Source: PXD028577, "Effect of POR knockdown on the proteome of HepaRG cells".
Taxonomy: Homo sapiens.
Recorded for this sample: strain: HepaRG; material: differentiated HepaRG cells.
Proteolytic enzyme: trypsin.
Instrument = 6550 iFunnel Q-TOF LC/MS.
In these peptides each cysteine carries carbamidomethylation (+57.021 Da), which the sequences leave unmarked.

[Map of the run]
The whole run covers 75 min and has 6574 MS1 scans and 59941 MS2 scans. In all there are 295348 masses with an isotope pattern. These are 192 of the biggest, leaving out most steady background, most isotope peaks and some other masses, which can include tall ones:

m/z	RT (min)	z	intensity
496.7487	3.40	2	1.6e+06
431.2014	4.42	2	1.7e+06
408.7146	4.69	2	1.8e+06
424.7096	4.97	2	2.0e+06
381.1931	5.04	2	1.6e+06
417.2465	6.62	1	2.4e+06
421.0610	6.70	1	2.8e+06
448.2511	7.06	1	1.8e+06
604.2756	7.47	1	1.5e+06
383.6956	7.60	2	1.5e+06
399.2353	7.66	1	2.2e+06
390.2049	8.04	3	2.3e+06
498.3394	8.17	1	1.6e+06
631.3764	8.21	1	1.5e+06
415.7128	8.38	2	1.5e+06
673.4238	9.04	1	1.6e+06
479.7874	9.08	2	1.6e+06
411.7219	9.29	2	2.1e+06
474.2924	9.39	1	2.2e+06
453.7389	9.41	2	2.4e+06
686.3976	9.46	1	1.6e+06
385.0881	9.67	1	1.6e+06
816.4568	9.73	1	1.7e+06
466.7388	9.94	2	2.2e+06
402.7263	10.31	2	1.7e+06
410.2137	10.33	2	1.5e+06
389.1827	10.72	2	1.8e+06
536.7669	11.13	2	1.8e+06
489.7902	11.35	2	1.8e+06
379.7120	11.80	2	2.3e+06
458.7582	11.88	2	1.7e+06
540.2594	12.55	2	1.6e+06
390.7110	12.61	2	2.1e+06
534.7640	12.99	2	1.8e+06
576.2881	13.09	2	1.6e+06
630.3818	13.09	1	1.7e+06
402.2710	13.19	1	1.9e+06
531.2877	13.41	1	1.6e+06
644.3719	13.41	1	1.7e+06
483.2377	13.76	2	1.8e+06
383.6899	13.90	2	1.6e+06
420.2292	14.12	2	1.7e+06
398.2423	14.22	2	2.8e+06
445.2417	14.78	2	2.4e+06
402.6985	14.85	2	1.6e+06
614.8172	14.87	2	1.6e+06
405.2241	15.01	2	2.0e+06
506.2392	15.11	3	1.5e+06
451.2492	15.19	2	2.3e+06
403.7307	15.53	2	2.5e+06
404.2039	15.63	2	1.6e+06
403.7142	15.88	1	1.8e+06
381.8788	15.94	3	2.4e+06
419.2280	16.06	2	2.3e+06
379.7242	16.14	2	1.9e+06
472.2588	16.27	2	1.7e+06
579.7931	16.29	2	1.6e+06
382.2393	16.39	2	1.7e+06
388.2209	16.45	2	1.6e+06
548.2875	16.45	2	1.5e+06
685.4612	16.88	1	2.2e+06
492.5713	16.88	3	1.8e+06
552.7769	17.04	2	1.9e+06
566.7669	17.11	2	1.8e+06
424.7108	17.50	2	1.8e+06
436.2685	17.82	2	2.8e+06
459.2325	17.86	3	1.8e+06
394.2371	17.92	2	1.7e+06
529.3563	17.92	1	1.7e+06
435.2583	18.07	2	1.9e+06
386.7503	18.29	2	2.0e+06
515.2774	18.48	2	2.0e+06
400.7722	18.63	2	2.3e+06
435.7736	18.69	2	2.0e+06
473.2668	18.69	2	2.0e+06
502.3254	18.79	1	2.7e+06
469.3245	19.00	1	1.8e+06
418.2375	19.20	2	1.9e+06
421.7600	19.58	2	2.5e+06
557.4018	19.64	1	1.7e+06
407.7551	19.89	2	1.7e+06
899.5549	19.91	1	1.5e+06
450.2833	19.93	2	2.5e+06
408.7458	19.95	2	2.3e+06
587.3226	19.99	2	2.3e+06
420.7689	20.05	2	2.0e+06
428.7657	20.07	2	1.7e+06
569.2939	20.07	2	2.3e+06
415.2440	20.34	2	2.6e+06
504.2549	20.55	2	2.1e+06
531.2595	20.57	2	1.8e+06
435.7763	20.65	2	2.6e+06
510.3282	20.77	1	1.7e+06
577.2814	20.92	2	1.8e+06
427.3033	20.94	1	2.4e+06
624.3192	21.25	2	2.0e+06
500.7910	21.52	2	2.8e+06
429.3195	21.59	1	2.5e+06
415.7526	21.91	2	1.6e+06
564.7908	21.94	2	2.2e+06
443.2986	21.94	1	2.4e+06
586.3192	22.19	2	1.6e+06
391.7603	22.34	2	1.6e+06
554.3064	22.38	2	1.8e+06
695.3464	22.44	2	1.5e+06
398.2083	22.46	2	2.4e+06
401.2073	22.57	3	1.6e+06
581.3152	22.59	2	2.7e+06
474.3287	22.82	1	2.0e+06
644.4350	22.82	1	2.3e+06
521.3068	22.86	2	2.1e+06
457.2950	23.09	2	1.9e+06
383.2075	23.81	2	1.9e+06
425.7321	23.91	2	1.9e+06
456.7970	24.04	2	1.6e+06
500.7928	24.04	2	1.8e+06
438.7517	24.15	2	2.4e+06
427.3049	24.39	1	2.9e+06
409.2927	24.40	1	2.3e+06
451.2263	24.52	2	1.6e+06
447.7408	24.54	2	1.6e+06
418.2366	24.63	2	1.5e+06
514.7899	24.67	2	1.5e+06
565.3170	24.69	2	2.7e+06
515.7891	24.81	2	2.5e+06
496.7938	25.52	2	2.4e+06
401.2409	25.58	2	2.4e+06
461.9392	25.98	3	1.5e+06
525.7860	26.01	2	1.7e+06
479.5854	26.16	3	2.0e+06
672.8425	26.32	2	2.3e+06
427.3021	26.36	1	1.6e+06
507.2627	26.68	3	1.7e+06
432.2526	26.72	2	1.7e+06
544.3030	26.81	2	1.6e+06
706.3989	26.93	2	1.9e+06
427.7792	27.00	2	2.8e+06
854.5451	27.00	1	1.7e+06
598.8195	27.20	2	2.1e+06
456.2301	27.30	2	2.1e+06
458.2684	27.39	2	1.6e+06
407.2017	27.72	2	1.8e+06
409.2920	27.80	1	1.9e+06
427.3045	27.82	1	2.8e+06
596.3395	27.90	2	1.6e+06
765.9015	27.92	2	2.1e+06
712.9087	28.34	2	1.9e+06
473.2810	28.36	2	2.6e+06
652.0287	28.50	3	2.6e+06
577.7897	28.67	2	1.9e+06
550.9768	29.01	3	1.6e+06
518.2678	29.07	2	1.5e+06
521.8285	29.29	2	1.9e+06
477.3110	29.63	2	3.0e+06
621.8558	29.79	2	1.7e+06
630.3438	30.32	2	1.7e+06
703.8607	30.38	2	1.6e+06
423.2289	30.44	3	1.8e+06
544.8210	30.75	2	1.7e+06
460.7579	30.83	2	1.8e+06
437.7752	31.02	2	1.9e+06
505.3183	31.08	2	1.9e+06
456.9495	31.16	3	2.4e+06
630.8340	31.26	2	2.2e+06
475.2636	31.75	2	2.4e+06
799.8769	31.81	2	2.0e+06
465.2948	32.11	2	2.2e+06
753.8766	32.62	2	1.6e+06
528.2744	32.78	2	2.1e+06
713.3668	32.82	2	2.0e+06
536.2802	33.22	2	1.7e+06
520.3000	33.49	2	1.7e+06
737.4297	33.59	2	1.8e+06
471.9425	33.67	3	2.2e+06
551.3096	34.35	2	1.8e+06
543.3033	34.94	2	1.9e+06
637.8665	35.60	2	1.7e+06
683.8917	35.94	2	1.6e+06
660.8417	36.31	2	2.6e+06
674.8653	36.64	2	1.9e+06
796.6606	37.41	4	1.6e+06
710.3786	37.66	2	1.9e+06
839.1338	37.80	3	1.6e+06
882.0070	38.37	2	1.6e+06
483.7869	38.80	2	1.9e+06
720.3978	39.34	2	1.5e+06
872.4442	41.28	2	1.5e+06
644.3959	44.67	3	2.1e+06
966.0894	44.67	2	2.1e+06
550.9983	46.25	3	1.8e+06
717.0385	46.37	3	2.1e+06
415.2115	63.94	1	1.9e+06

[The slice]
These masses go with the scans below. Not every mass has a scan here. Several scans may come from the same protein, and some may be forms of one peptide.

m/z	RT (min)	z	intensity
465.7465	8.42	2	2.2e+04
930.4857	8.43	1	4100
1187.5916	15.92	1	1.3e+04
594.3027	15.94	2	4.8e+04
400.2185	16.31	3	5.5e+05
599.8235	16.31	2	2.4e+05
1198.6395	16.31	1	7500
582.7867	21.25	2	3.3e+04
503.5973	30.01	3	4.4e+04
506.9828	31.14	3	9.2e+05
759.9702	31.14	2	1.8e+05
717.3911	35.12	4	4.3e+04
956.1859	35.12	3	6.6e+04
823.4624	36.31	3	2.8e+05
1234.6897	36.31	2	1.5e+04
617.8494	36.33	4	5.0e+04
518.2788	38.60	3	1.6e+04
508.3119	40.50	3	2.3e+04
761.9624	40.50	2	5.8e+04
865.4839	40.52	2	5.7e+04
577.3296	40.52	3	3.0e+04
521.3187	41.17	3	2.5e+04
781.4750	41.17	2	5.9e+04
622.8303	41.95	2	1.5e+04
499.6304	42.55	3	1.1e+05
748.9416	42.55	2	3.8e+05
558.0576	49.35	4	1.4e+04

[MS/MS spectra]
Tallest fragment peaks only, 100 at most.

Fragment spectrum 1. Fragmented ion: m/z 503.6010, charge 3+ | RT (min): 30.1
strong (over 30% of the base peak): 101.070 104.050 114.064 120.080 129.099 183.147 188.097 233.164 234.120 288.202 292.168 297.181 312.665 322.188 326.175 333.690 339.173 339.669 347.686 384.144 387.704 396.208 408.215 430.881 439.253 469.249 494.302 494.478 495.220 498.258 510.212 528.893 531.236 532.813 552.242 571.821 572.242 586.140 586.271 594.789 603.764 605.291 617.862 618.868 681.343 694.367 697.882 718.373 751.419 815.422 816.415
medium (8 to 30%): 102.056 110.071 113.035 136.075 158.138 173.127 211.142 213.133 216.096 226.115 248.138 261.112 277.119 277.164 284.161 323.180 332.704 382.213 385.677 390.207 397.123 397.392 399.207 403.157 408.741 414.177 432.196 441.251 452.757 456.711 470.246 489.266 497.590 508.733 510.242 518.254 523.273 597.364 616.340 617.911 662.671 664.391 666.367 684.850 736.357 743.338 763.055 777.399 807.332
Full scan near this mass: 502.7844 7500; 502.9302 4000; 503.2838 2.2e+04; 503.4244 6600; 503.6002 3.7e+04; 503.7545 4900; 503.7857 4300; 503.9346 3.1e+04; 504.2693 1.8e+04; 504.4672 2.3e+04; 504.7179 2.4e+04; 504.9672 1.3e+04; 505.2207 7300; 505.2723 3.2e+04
Matches:
1. AIHFPQPLSDDIR, probability 99%
Ion assignments:
101.070 immonium Q
110.071 immonium H
120.080 immonium F
288.202 y2+
322.188 b3+
339.173 b6-NH3++
347.686 b6++
387.704 b7-NH3++
396.208 b7++
399.207 y7-H2O++
408.215 y7++
452.757 b8++
469.249 b4+
497.590 precursor-H2O+++
510.242 internal HFPQ
518.254 y4+
605.291 y5+
666.367 a6+
694.367 b6+
718.373 y6+
815.422 y7+

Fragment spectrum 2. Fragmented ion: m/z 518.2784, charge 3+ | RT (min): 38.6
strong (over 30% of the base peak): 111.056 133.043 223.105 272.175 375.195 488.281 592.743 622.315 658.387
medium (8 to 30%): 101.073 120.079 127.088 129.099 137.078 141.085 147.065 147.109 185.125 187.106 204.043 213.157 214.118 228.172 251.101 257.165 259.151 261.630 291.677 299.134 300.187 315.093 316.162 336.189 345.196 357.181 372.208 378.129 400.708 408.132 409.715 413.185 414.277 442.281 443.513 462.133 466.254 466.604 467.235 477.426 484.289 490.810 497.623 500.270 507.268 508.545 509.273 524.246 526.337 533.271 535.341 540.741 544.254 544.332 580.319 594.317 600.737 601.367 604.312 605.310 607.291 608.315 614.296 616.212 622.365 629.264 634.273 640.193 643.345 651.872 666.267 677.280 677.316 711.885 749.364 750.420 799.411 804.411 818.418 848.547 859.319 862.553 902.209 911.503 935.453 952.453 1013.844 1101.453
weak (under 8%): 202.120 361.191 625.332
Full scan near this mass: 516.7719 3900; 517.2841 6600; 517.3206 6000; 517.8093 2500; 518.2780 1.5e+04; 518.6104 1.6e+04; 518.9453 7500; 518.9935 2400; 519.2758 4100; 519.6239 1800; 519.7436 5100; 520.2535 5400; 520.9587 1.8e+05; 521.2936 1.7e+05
Matches:
1. (carb)-SYSKLLCGLLAER, probability 50%
2. SYSK(carb)LLCGLLAER, probability 20%
Ion assignments, assuming the first:
133.043 immonium C(cam)
357.181 y3-H2O+
375.195 y3+
400.708 y7-H2O++
409.715 y7++
466.254 y8++
488.281 y4+
533.271 b9++
601.367 y5+
604.312 b5-H2O+
622.315 b5+
625.332 b11++
658.387 y6+
711.885 y12++
818.418 y7+
952.453 b8+

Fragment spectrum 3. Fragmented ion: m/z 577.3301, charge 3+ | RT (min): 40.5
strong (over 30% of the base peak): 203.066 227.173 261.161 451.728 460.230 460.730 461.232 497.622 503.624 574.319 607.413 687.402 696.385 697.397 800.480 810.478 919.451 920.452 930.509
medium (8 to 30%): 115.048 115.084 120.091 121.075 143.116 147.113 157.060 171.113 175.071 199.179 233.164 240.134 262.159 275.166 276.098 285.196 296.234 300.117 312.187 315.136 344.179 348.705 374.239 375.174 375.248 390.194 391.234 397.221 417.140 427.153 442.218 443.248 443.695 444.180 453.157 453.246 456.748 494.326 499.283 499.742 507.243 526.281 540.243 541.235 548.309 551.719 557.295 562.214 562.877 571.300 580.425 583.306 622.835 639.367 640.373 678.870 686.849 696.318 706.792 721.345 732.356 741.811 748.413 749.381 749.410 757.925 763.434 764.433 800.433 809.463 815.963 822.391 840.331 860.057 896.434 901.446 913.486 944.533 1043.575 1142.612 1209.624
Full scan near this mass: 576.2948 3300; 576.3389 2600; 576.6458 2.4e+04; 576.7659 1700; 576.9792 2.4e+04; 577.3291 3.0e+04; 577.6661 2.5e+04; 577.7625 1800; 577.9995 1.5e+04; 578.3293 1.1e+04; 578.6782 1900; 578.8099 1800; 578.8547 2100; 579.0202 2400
Matches:
1. IFLLTNNNLLLADQK, probability 99%
Ion assignments:
147.113 y1+
233.164 a2+
261.161 b2+
275.166 y2+
374.239 b3+
390.194 y3+
444.180 internal TNNN
461.232 y4+
557.295 y5-NH3+
574.319 y5+
678.870 y12++
687.402 y6+
800.433 y14-NH3++
800.480 y7+
913.486 b8-NH3+
930.509 b8+
1043.575 b9+
1142.612 y10+

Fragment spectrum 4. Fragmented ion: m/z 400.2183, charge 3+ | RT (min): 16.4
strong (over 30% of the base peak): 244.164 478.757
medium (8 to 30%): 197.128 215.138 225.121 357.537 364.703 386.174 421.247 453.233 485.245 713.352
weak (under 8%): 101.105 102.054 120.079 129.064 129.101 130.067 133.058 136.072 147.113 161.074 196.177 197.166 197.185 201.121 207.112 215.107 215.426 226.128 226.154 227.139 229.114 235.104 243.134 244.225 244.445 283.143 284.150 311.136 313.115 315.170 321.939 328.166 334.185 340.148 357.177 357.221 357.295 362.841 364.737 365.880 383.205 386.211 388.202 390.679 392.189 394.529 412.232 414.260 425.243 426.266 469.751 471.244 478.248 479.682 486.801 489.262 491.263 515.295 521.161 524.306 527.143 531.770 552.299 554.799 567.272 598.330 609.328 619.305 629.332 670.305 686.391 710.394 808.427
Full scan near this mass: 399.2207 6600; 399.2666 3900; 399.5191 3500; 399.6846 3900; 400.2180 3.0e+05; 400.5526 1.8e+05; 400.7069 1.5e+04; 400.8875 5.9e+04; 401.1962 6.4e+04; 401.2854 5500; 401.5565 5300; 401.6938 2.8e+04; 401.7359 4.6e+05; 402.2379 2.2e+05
Matches:
1. EIDLVNRDPK, probability 99%
Ion assignments:
102.054 a1+
129.101 y1-H2O+
147.113 y1+
215.138 a2+
225.121 b2-H2O+
226.154 y2-H2O+
227.139 y2-NH3+
243.134 b2+
244.164 y2+
315.170 y5++
340.148 b3-H2O+
364.703 y6++
386.174 internal NRD
421.247 y7++
453.233 b4-H2O+
469.751 y8-H2O++
471.244 b4+
478.248 b8++
478.757 y8++
485.245 internal VNRD
515.295 y4+
552.299 b5-H2O+
629.332 y5+
710.394 y6-H2O+

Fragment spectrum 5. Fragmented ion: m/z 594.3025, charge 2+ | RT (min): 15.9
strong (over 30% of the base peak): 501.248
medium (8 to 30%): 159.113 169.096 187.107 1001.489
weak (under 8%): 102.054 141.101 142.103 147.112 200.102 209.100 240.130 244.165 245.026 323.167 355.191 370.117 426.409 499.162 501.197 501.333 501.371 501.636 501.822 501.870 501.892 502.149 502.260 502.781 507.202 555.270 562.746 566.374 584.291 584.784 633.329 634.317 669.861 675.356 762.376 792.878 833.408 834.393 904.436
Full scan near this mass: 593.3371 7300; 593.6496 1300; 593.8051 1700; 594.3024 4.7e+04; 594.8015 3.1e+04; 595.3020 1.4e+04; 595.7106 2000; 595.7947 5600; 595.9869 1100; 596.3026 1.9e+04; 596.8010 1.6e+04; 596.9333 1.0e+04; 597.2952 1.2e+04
Matches:
1. SVPAAEPEYPK, probability 99%
Ion assignments:
102.054 immonium E
147.112 y1+
159.113 a2+
169.096 b2-H2O+
187.107 b2+
244.165 y2+
355.191 b4+
501.248 y9++
555.270 b6+
633.329 y5+
634.317 b7-H2O+
762.376 y6+
833.408 y7+
904.436 y8+
1001.489 y9+

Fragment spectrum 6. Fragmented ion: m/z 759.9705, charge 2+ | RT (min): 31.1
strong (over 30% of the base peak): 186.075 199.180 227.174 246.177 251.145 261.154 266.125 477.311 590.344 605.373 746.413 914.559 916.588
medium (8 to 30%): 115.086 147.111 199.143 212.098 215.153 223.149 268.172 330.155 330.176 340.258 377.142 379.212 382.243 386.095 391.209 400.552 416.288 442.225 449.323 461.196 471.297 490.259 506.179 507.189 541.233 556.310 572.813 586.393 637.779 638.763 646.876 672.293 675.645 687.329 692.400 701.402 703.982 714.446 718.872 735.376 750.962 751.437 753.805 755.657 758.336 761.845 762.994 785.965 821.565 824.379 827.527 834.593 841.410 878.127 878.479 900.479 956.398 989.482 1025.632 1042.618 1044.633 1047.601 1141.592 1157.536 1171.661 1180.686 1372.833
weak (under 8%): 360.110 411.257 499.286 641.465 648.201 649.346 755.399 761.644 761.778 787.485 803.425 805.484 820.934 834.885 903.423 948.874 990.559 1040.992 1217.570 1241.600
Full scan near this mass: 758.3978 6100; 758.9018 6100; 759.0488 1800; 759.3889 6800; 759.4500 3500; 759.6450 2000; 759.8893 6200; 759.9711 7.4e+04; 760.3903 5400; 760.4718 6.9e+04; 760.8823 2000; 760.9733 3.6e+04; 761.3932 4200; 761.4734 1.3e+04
Matches:
1. LLIHQSLAGGIIGVK, probability 99%
Ion assignments:
147.111 y1+
199.180 a2+
227.174 b2+
246.177 y2+
340.258 b3+
416.288 y4+
449.323 a4+
477.311 b4+
586.393 y6+
590.344 y12++
605.373 b5+
646.876 y13++
692.400 b6+
714.446 y8+
750.962 precursor-H2O++
787.485 b7-H2O+
805.484 b7+
827.527 y9+
914.559 y10+
990.559 b10+
1042.618 y11+
1372.833 b14+

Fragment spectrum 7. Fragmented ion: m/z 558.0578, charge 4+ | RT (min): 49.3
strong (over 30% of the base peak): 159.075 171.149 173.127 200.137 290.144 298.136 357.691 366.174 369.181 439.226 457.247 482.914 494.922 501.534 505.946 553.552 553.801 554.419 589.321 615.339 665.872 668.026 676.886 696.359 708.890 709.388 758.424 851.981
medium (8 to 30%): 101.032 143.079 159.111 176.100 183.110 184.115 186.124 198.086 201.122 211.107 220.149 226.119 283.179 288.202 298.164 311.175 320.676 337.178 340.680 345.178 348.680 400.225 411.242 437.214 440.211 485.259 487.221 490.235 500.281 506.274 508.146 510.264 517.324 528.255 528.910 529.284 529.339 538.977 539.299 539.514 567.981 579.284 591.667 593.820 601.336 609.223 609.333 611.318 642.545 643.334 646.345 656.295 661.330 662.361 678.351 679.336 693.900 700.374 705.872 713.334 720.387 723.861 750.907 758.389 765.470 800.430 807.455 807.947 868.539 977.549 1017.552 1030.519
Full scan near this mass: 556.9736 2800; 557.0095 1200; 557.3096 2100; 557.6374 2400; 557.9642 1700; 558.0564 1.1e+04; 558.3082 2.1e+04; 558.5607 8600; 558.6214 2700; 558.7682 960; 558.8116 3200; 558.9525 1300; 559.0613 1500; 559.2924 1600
Matches:
1. QVSAAASVVSQALHDLLQHVR, probability 99%
Ion assignments:
200.137 a2+
211.107 b2-NH3+
298.136 b3-NH3+
366.174 internal LHD
369.181 b4-NH3+
411.242 y3+
437.214 internal ALHD
439.226 b5-H2O+
440.211 b5-NH3+
457.247 b5+
500.281 y8-H2O++
505.946 y13+++
510.264 b6-H2O+
538.977 y14+++
539.299 y4+
553.552 precursor-H2O++++
553.801 precursor-NH3++++
567.981 y15+++
591.667 y16+++
601.336 y10++
615.339 y17+++
668.026 y19+++
696.359 b8-H2O+
700.374 y12-NH3++
708.890 y12++
709.388 y12++ M+1
723.861 b15-H2O++
758.424 y13++
765.470 y6+
807.947 y14++
1017.552 y8+

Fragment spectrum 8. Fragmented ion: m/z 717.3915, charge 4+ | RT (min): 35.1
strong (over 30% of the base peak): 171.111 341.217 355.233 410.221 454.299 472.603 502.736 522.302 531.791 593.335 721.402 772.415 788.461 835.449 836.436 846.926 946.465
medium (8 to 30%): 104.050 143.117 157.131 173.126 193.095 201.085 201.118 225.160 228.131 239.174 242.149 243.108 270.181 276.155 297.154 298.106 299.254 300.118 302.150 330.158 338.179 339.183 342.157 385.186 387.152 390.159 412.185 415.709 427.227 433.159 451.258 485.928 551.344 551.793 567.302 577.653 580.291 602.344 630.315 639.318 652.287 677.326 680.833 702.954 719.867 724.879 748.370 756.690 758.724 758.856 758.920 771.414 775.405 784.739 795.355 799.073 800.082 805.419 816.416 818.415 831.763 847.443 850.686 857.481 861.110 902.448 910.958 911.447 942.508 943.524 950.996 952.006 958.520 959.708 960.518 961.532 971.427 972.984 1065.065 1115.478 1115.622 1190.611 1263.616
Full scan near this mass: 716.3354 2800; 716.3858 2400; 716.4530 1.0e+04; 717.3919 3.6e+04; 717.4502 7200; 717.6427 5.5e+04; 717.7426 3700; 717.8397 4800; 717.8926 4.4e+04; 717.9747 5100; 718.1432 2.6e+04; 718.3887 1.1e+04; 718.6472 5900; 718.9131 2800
Matches:
1. VAVAIPNRPPDAVLTDTTSLNQAALYR, probability 90%
Ion assignments:
143.117 a2+
171.111 b2+
242.149 internal AVA
270.181 b3+
338.179 y2+
341.217 b4+
355.233 internal AVAI
427.227 internal LNQA
451.258 y3+
454.299 b5+
522.302 y4+
551.344 b6+
593.335 y5+
721.402 y6+
775.405 y14-NH3++
818.415 y7-NH3+
835.449 y7+
950.996 b19-H2O++
1065.065 b21-NH3++

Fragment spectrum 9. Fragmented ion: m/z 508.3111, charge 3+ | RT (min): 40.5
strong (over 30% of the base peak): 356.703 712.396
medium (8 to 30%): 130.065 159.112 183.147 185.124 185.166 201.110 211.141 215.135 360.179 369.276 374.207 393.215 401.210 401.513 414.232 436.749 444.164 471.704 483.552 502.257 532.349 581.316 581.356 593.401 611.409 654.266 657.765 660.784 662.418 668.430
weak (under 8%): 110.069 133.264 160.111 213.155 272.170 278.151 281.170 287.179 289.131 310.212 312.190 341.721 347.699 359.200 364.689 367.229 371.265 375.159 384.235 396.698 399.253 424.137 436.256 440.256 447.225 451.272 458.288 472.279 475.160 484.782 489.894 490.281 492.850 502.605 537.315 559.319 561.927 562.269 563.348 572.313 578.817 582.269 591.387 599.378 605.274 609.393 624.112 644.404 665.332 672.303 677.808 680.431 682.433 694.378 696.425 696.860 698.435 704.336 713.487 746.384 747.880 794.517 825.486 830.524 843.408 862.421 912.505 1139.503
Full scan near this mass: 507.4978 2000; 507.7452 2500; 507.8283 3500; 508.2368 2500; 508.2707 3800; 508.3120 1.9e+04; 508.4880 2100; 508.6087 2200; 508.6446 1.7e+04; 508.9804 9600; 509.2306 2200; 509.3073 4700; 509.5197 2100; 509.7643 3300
Matches:
1. VLLATLSIPITPER, probability 90%
Ion assignments:
185.166 a2+
201.110 y3++
213.155 b2+
312.190 internal PIT
347.699 y6-H2O++
356.703 y6++
401.210 y3+
502.257 y4+
593.401 b6-H2O+
611.409 b6+
680.431 b7-H2O+
694.378 y6-H2O+
698.435 b7+
712.396 y6+
825.486 y7+
912.505 y8+

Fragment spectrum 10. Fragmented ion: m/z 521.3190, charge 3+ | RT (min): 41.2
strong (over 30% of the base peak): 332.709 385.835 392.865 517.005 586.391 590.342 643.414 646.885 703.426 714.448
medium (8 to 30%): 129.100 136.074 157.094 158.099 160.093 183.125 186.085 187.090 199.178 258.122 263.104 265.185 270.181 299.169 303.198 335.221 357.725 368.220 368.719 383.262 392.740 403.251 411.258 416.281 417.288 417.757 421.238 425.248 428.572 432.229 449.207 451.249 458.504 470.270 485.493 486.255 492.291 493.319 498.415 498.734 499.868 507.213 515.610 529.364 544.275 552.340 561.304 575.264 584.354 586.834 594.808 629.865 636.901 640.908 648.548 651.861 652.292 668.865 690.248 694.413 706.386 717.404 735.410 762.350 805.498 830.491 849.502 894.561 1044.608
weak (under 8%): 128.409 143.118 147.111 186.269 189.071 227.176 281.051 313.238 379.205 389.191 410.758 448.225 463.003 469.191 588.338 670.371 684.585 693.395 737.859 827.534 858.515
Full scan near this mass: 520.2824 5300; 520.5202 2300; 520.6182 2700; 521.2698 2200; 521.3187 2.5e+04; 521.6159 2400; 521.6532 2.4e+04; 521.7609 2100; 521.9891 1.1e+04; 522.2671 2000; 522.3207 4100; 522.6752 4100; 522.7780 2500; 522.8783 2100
Relative to scan 6, the neutral mass is about 43.01 Da heavier. Shared peaks include that scan's y1+, y4+, y6+, y8+, y9+, y12++ and y13++. Moved by the same mass: scan 6's b2+ to 270.181, b3+ to 383.262, b6+ to 735.410.
Matches:
1. (carb)-LLIHQSLAGGIIGVK, probability 85%
Ion assignments:
129.100 a1+
147.111 y1+
157.094 b1+
186.085 internal AGG
265.185 y5++
270.181 b2+
299.169 internal LAGG
303.198 y3+
357.725 y8++
379.205 internal IHQ
383.262 b3+
416.281 y4+
492.291 internal LIHQ
529.364 y5+
586.391 y6+
590.342 y12++
643.414 y7+
646.885 y13++
694.413 y14-H2O++
703.426 y14++
714.448 y8+
717.404 b6-H2O+
735.410 b6+
827.534 y9+
830.491 b7-H2O+

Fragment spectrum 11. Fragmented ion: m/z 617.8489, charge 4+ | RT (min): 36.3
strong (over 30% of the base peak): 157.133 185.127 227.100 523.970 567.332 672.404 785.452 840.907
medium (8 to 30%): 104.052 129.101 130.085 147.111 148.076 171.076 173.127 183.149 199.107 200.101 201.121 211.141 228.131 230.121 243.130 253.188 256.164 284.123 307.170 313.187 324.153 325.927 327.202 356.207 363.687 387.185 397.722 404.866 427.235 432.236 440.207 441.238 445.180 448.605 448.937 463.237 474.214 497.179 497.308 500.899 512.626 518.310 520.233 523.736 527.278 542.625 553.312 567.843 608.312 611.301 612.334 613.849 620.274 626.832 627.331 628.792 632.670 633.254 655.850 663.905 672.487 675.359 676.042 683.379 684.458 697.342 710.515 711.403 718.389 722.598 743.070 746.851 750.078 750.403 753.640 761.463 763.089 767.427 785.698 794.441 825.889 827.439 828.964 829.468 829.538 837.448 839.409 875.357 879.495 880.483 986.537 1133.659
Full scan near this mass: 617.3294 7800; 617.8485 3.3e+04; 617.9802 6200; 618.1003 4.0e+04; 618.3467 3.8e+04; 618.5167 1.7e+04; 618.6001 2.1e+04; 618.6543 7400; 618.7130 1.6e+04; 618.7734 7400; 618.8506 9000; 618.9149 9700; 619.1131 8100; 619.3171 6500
Matches:
1. IAAAGLDVTSPEPLPTNHPLLTLK, probability 99%
Ion assignments:
129.101 y1-H2O+
130.085 y1-NH3+
147.111 y1+
157.133 a2+
185.127 b2+
200.101 internal AAG
256.164 b3+
313.187 internal AAGL
324.153 internal PEP
327.202 b4+
448.605 y12+++
448.937 y12+++ M+1
497.308 b6+
523.970 y14+++
567.332 y10++
612.334 b7+
672.404 y12++
684.458 y6+
711.403 b8+
785.452 y14++
794.441 b9-H2O+
828.964 y15++
829.468 y15++ M+1
879.495 y16++
986.537 y18++
1133.659 y10+

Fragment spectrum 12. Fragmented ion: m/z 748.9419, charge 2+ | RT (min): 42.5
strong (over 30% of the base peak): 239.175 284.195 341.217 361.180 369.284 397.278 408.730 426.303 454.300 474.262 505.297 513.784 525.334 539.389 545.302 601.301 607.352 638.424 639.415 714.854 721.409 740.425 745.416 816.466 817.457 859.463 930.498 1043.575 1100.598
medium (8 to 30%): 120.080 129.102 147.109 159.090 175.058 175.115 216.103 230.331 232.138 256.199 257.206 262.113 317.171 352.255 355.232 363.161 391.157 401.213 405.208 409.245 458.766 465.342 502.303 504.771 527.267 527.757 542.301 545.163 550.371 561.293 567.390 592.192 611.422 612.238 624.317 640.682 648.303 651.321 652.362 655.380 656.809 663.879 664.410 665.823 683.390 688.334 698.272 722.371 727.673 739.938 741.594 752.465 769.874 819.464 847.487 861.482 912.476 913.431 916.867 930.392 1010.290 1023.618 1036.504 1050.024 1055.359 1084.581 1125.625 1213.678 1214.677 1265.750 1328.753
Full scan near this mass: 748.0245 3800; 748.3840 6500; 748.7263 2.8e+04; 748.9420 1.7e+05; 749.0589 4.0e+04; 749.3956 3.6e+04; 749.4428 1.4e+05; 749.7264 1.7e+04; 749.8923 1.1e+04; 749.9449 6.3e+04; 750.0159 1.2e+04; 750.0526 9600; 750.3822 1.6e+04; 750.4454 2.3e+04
Matches:
1. LGLLGLANSLAIEGR, probability 99%
Ion assignments:
175.115 y1+
232.138 y2+
256.199 a3+
284.195 b3+
341.217 internal GLLG
355.232 internal LGLA
361.180 y3+
369.284 a4+
397.278 b4+
426.303 a5+
454.300 b5+
474.262 y4+
513.784 y10-NH3++
539.389 a6+
542.301 y11-NH3++
545.302 y5+
567.390 b6+
607.352 y12++
638.424 b7+
655.380 y13-NH3++
663.879 y13++
683.390 y14-H2O++
739.938 precursor-H2O++
740.425 precursor-NH3++
745.416 y7+
752.465 b8+
859.463 y8+
912.476 y9-H2O+
930.498 y9+
1023.618 b11+
1043.575 y10+
1100.598 y11+
1213.678 y12+
1214.677 y12+ M+1
1265.750 b13+

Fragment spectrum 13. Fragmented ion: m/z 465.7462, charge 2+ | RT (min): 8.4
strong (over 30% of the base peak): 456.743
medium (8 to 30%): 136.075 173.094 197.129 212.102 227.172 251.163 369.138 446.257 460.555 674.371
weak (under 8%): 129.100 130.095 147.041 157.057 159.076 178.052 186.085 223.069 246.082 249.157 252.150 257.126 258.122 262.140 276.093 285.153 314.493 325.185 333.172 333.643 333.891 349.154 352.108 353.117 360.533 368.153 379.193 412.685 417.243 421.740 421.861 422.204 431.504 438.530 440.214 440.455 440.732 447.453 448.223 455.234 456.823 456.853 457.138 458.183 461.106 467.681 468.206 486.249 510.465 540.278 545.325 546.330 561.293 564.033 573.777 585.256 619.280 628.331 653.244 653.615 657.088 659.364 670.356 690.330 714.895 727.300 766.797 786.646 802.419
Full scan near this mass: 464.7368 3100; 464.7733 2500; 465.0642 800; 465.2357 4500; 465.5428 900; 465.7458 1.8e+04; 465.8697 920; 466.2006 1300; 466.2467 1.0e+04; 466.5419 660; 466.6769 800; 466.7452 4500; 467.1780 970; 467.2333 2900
Matches:
1. QQEVIADK, probability 99%
Ion assignments:
129.100 y1-H2O+
257.126 b2+
262.140 y2+
333.172 y3+
368.153 b3-H2O+
369.138 b3-NH3+
446.257 y4+
456.743 precursor-H2O++
468.206 b4-NH3+
545.325 y5+
674.371 y6+
802.419 y7+

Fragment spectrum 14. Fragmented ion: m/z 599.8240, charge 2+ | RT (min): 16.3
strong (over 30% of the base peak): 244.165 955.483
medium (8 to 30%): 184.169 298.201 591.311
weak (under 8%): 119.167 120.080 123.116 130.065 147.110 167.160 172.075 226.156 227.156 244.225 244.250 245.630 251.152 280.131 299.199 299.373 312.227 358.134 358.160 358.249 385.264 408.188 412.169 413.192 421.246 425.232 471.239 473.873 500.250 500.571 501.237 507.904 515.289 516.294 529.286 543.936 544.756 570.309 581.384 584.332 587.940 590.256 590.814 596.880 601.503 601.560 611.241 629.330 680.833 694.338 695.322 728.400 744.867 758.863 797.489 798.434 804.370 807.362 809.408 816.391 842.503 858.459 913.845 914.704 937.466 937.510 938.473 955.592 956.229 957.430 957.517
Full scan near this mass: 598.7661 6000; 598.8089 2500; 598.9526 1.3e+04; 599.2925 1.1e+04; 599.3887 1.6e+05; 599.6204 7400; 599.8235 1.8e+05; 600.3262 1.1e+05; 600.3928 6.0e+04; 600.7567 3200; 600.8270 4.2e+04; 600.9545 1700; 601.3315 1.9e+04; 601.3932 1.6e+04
Same neutral mass as scan 4, in a different charge state and at about the same time. Recurring here: scan 4's b4+, y1+, y2+, y4+, y5+ and y7++.
Matches:
1. EIDLVNRDPK, probability 99%
Ion assignments:
147.110 y1+
244.165 y2+
358.160 b3+
421.246 y7++
471.239 b4+
515.289 y4+
570.309 b5+
590.814 precursor-H2O++
591.311 precursor-NH3++
629.330 y5+
728.400 y6+
937.466 b8-H2O+
938.473 b8-NH3+
955.483 b8+

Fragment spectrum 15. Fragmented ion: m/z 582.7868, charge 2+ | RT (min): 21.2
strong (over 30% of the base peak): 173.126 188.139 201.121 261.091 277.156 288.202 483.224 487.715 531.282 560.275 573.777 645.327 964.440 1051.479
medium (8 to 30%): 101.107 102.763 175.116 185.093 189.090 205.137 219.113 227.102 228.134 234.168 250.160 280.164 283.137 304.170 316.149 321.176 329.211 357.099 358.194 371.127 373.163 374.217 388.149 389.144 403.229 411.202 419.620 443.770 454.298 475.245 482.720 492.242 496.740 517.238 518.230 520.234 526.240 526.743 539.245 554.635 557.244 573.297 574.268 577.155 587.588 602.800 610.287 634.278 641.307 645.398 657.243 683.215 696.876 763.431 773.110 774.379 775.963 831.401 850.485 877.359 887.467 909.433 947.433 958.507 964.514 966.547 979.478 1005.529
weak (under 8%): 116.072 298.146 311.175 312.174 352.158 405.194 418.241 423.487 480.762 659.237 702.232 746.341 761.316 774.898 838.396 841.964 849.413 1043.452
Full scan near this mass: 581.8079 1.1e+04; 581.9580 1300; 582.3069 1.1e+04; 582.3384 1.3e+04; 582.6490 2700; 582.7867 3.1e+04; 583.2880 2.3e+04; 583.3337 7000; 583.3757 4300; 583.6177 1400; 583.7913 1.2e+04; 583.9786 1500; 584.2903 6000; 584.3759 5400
Matches:
1. LSDGFNGADLR, probability 99%
Ion assignments:
173.126 a2+
175.116 y1+
201.121 b2+
288.202 y2+
316.149 b3+
373.163 b4+
403.229 y3+
482.720 y9++
492.242 a5+
517.238 y10-H2O++
520.234 b5+
526.240 y10++
526.743 y10++ M+1
531.282 y5+
573.777 precursor-H2O++
574.268 precursor-NH3++
634.278 b6+
645.327 y6+
774.379 y7-H2O+
831.401 y8-H2O+
849.413 y8+
877.359 b9+
947.433 y9-NH3+
964.440 y9+
1051.479 y10+

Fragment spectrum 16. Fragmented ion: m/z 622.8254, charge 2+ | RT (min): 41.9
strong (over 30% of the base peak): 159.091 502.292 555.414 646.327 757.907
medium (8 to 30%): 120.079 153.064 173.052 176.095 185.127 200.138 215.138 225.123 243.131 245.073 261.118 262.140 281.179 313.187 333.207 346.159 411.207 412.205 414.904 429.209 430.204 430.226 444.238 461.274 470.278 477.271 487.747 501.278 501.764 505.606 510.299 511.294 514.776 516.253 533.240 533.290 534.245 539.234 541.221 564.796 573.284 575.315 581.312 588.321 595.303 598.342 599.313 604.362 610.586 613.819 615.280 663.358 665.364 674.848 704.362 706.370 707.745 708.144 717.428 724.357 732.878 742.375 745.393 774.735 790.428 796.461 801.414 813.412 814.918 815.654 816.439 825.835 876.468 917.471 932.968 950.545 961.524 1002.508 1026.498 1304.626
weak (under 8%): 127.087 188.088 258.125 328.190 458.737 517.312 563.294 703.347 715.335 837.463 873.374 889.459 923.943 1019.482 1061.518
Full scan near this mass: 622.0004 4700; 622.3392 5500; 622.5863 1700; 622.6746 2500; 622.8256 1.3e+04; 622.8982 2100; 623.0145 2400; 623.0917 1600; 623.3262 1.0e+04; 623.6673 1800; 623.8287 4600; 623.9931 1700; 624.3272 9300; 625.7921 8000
Matches: unidentified

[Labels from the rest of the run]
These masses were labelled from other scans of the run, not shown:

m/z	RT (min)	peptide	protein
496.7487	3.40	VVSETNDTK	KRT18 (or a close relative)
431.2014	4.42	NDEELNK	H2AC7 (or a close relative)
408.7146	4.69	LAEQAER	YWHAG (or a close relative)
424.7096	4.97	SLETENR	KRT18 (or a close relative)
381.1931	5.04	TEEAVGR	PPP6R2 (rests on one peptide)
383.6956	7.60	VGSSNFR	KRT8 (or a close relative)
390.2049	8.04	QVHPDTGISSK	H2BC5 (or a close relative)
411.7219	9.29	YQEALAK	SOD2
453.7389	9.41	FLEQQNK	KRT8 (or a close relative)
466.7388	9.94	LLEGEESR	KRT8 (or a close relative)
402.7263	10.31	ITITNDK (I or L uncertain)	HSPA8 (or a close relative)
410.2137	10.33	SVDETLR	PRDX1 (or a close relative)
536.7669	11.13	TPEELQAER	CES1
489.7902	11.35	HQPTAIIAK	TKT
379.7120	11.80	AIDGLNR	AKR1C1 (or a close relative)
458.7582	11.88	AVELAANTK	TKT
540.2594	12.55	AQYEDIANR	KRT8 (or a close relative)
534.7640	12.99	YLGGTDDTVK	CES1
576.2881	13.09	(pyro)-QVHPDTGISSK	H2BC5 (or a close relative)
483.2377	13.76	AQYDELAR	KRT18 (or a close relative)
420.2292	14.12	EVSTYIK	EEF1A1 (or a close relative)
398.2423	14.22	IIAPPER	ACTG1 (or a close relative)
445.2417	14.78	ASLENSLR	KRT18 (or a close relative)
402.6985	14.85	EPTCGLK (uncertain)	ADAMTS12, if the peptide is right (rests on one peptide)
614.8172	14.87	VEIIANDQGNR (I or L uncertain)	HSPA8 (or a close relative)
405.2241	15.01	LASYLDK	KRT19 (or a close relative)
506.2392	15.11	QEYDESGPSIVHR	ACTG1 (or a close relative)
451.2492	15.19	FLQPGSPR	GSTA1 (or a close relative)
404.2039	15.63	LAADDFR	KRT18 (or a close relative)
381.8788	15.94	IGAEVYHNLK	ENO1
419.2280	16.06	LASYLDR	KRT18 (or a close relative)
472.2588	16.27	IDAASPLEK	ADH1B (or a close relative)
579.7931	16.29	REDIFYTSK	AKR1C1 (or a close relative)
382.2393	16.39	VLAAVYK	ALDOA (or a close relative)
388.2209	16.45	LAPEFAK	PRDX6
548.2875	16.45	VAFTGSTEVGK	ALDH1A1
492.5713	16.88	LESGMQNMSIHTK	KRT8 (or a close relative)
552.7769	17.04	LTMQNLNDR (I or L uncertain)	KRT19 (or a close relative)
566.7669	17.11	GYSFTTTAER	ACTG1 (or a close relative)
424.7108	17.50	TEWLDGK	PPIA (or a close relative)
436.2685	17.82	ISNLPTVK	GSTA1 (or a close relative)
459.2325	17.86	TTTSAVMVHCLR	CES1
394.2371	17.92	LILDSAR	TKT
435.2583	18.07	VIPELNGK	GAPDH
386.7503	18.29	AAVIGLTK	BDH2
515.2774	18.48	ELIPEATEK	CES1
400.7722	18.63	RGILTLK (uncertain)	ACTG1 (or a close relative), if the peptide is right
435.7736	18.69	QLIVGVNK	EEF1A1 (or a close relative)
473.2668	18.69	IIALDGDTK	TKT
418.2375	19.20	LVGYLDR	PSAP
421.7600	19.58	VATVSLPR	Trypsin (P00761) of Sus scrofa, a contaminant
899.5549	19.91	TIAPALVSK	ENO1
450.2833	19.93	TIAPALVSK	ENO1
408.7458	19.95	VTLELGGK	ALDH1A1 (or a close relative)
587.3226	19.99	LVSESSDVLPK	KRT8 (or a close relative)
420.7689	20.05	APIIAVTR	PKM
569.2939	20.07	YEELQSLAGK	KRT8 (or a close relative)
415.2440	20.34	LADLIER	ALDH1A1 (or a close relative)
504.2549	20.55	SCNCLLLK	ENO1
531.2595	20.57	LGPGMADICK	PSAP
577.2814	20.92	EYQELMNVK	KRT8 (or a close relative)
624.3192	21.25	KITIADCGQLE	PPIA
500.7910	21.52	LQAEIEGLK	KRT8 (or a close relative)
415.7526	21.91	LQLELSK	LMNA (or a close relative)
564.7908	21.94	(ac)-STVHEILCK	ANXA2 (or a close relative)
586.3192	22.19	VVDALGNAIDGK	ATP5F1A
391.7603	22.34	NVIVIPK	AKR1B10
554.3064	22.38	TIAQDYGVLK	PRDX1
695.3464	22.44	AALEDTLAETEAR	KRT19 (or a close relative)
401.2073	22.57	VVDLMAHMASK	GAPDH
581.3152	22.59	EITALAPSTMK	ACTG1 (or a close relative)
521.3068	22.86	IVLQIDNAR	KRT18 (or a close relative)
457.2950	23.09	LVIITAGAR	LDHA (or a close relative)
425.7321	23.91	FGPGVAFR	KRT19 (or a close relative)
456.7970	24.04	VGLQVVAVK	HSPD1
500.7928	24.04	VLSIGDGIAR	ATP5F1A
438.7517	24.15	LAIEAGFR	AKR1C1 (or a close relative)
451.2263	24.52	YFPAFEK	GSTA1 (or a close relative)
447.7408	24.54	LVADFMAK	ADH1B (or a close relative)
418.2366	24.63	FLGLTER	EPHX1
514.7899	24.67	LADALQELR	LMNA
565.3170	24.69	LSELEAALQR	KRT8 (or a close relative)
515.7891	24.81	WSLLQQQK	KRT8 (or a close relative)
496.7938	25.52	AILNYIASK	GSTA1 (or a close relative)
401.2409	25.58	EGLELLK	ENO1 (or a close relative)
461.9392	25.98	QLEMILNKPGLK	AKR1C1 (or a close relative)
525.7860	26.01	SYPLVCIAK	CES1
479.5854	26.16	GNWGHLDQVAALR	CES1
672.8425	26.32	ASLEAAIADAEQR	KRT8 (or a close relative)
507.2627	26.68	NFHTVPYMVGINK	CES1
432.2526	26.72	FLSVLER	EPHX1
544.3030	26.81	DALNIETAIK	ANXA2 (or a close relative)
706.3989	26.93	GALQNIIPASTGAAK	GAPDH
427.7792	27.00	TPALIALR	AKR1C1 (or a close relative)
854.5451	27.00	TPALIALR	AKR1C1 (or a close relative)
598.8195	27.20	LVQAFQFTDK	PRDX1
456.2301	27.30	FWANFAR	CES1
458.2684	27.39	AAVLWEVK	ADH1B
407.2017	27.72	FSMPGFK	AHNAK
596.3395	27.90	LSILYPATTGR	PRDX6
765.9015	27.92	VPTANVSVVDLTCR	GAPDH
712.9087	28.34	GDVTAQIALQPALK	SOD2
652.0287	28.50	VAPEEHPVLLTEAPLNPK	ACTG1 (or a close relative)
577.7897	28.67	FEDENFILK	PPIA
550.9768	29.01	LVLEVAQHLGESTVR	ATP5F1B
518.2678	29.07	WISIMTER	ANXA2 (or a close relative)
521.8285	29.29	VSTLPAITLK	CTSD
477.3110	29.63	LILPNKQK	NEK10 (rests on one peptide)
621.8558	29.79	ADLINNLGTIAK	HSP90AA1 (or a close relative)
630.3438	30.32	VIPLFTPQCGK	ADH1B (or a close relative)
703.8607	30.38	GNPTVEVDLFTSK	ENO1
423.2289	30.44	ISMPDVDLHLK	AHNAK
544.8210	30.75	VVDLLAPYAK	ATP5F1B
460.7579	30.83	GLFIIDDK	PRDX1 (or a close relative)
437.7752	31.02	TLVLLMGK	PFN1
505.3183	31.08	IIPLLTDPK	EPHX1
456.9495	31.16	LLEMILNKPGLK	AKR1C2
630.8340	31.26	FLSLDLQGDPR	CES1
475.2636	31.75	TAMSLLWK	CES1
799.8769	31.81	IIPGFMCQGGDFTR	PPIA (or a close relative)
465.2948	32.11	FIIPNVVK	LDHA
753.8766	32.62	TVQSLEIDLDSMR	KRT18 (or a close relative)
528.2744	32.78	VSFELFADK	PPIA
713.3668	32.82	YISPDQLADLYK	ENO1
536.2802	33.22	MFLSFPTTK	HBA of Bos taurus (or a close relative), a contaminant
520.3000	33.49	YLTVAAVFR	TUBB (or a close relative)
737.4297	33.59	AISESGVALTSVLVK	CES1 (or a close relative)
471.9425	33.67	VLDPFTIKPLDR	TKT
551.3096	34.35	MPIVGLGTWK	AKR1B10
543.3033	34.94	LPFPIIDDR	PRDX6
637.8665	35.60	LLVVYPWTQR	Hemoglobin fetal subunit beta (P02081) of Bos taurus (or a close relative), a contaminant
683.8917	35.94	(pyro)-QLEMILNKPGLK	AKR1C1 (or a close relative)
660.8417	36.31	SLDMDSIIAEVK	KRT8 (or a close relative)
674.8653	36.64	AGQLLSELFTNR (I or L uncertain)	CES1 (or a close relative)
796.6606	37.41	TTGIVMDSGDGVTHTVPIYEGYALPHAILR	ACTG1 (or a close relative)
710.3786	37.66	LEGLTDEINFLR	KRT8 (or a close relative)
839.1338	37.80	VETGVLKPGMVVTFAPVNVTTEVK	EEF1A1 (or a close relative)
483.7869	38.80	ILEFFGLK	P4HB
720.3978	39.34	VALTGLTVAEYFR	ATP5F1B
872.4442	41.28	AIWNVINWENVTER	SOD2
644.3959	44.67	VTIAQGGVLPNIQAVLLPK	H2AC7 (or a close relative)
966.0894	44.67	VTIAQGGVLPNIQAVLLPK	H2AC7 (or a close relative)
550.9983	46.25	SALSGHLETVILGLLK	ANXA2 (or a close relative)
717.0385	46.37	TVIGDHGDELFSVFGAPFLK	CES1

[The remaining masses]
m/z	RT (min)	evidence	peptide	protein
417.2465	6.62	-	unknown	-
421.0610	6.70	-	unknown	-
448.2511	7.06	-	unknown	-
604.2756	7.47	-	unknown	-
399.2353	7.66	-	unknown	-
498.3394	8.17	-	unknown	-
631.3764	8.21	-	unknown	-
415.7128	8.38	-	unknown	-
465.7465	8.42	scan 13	QQEVIADK	DYNC1H1
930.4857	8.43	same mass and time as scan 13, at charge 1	QQEVIADK	DYNC1H1
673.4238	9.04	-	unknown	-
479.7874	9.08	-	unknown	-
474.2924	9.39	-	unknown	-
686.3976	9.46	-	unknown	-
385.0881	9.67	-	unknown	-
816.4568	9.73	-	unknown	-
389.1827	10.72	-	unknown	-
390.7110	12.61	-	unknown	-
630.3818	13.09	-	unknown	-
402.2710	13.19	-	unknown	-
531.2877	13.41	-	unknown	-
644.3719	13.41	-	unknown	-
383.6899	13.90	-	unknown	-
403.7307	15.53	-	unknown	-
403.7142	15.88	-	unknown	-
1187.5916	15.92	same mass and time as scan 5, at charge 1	SVPAAEPEYPK	AK2
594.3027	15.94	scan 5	SVPAAEPEYPK	AK2
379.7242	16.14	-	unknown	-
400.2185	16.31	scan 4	EIDLVNRDPK	CAV1 (or a close relative)
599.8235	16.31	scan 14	EIDLVNRDPK	CAV1 (or a close relative)
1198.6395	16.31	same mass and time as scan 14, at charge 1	EIDLVNRDPK	CAV1 (or a close relative)
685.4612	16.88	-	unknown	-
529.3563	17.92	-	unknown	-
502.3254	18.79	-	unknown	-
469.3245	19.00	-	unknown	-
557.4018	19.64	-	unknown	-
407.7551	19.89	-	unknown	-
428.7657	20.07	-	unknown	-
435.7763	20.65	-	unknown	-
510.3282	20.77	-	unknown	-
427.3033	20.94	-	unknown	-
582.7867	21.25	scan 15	LSDGFNGADLR	PSMC6
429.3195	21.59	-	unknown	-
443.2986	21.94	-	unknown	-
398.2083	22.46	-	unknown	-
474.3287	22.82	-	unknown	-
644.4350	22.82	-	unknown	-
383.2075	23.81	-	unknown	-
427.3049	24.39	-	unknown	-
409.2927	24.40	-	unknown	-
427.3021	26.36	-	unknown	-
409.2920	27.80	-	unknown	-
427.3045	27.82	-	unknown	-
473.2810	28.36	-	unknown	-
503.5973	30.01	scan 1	AIHFPQPLSDDIR	GCKR
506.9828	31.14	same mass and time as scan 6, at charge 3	LLIHQSLAGGIIGVK	HNRNPK
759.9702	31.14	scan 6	LLIHQSLAGGIIGVK	HNRNPK
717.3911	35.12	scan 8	VAVAIPNRPPDAVLTDTTSLNQAALYR	HSD17B4
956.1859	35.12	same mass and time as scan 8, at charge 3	VAVAIPNRPPDAVLTDTTSLNQAALYR	HSD17B4
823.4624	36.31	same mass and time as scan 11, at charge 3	IAAAGLDVTSPEPLPTNHPLLTLK	GRHPR
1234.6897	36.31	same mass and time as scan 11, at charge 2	IAAAGLDVTSPEPLPTNHPLLTLK	GRHPR
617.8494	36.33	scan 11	IAAAGLDVTSPEPLPTNHPLLTLK	GRHPR
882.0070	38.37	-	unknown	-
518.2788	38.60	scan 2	(carb)-SYSKLLCGLLAER (uncertain)	MIF, if the peptide is right
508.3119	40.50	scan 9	VLLATLSIPITPER	EIF3A
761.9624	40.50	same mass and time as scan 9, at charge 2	VLLATLSIPITPER	EIF3A
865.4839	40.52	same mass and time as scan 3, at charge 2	IFLLTNNNLLLADQK	MYO1B
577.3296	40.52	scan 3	IFLLTNNNLLLADQK	MYO1B
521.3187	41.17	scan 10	(carb)-LLIHQSLAGGIIGVK	HNRNPK
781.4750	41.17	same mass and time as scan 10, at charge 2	(carb)-LLIHQSLAGGIIGVK	HNRNPK
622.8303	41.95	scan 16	unknown	-
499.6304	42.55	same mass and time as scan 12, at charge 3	LGLLGLANSLAIEGR	HSD17B4
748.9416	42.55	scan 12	LGLLGLANSLAIEGR	HSD17B4
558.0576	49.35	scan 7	QVSAAASVVSQALHDLLQHVR	TLN2
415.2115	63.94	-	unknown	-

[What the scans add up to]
- Scans 8 and 12: 2 peptides of Peroxisomal multifunctional enzyme type 2 (HSD17B4, P51659). These scans cover residues 169-183 and 480-506 of its 736 residues.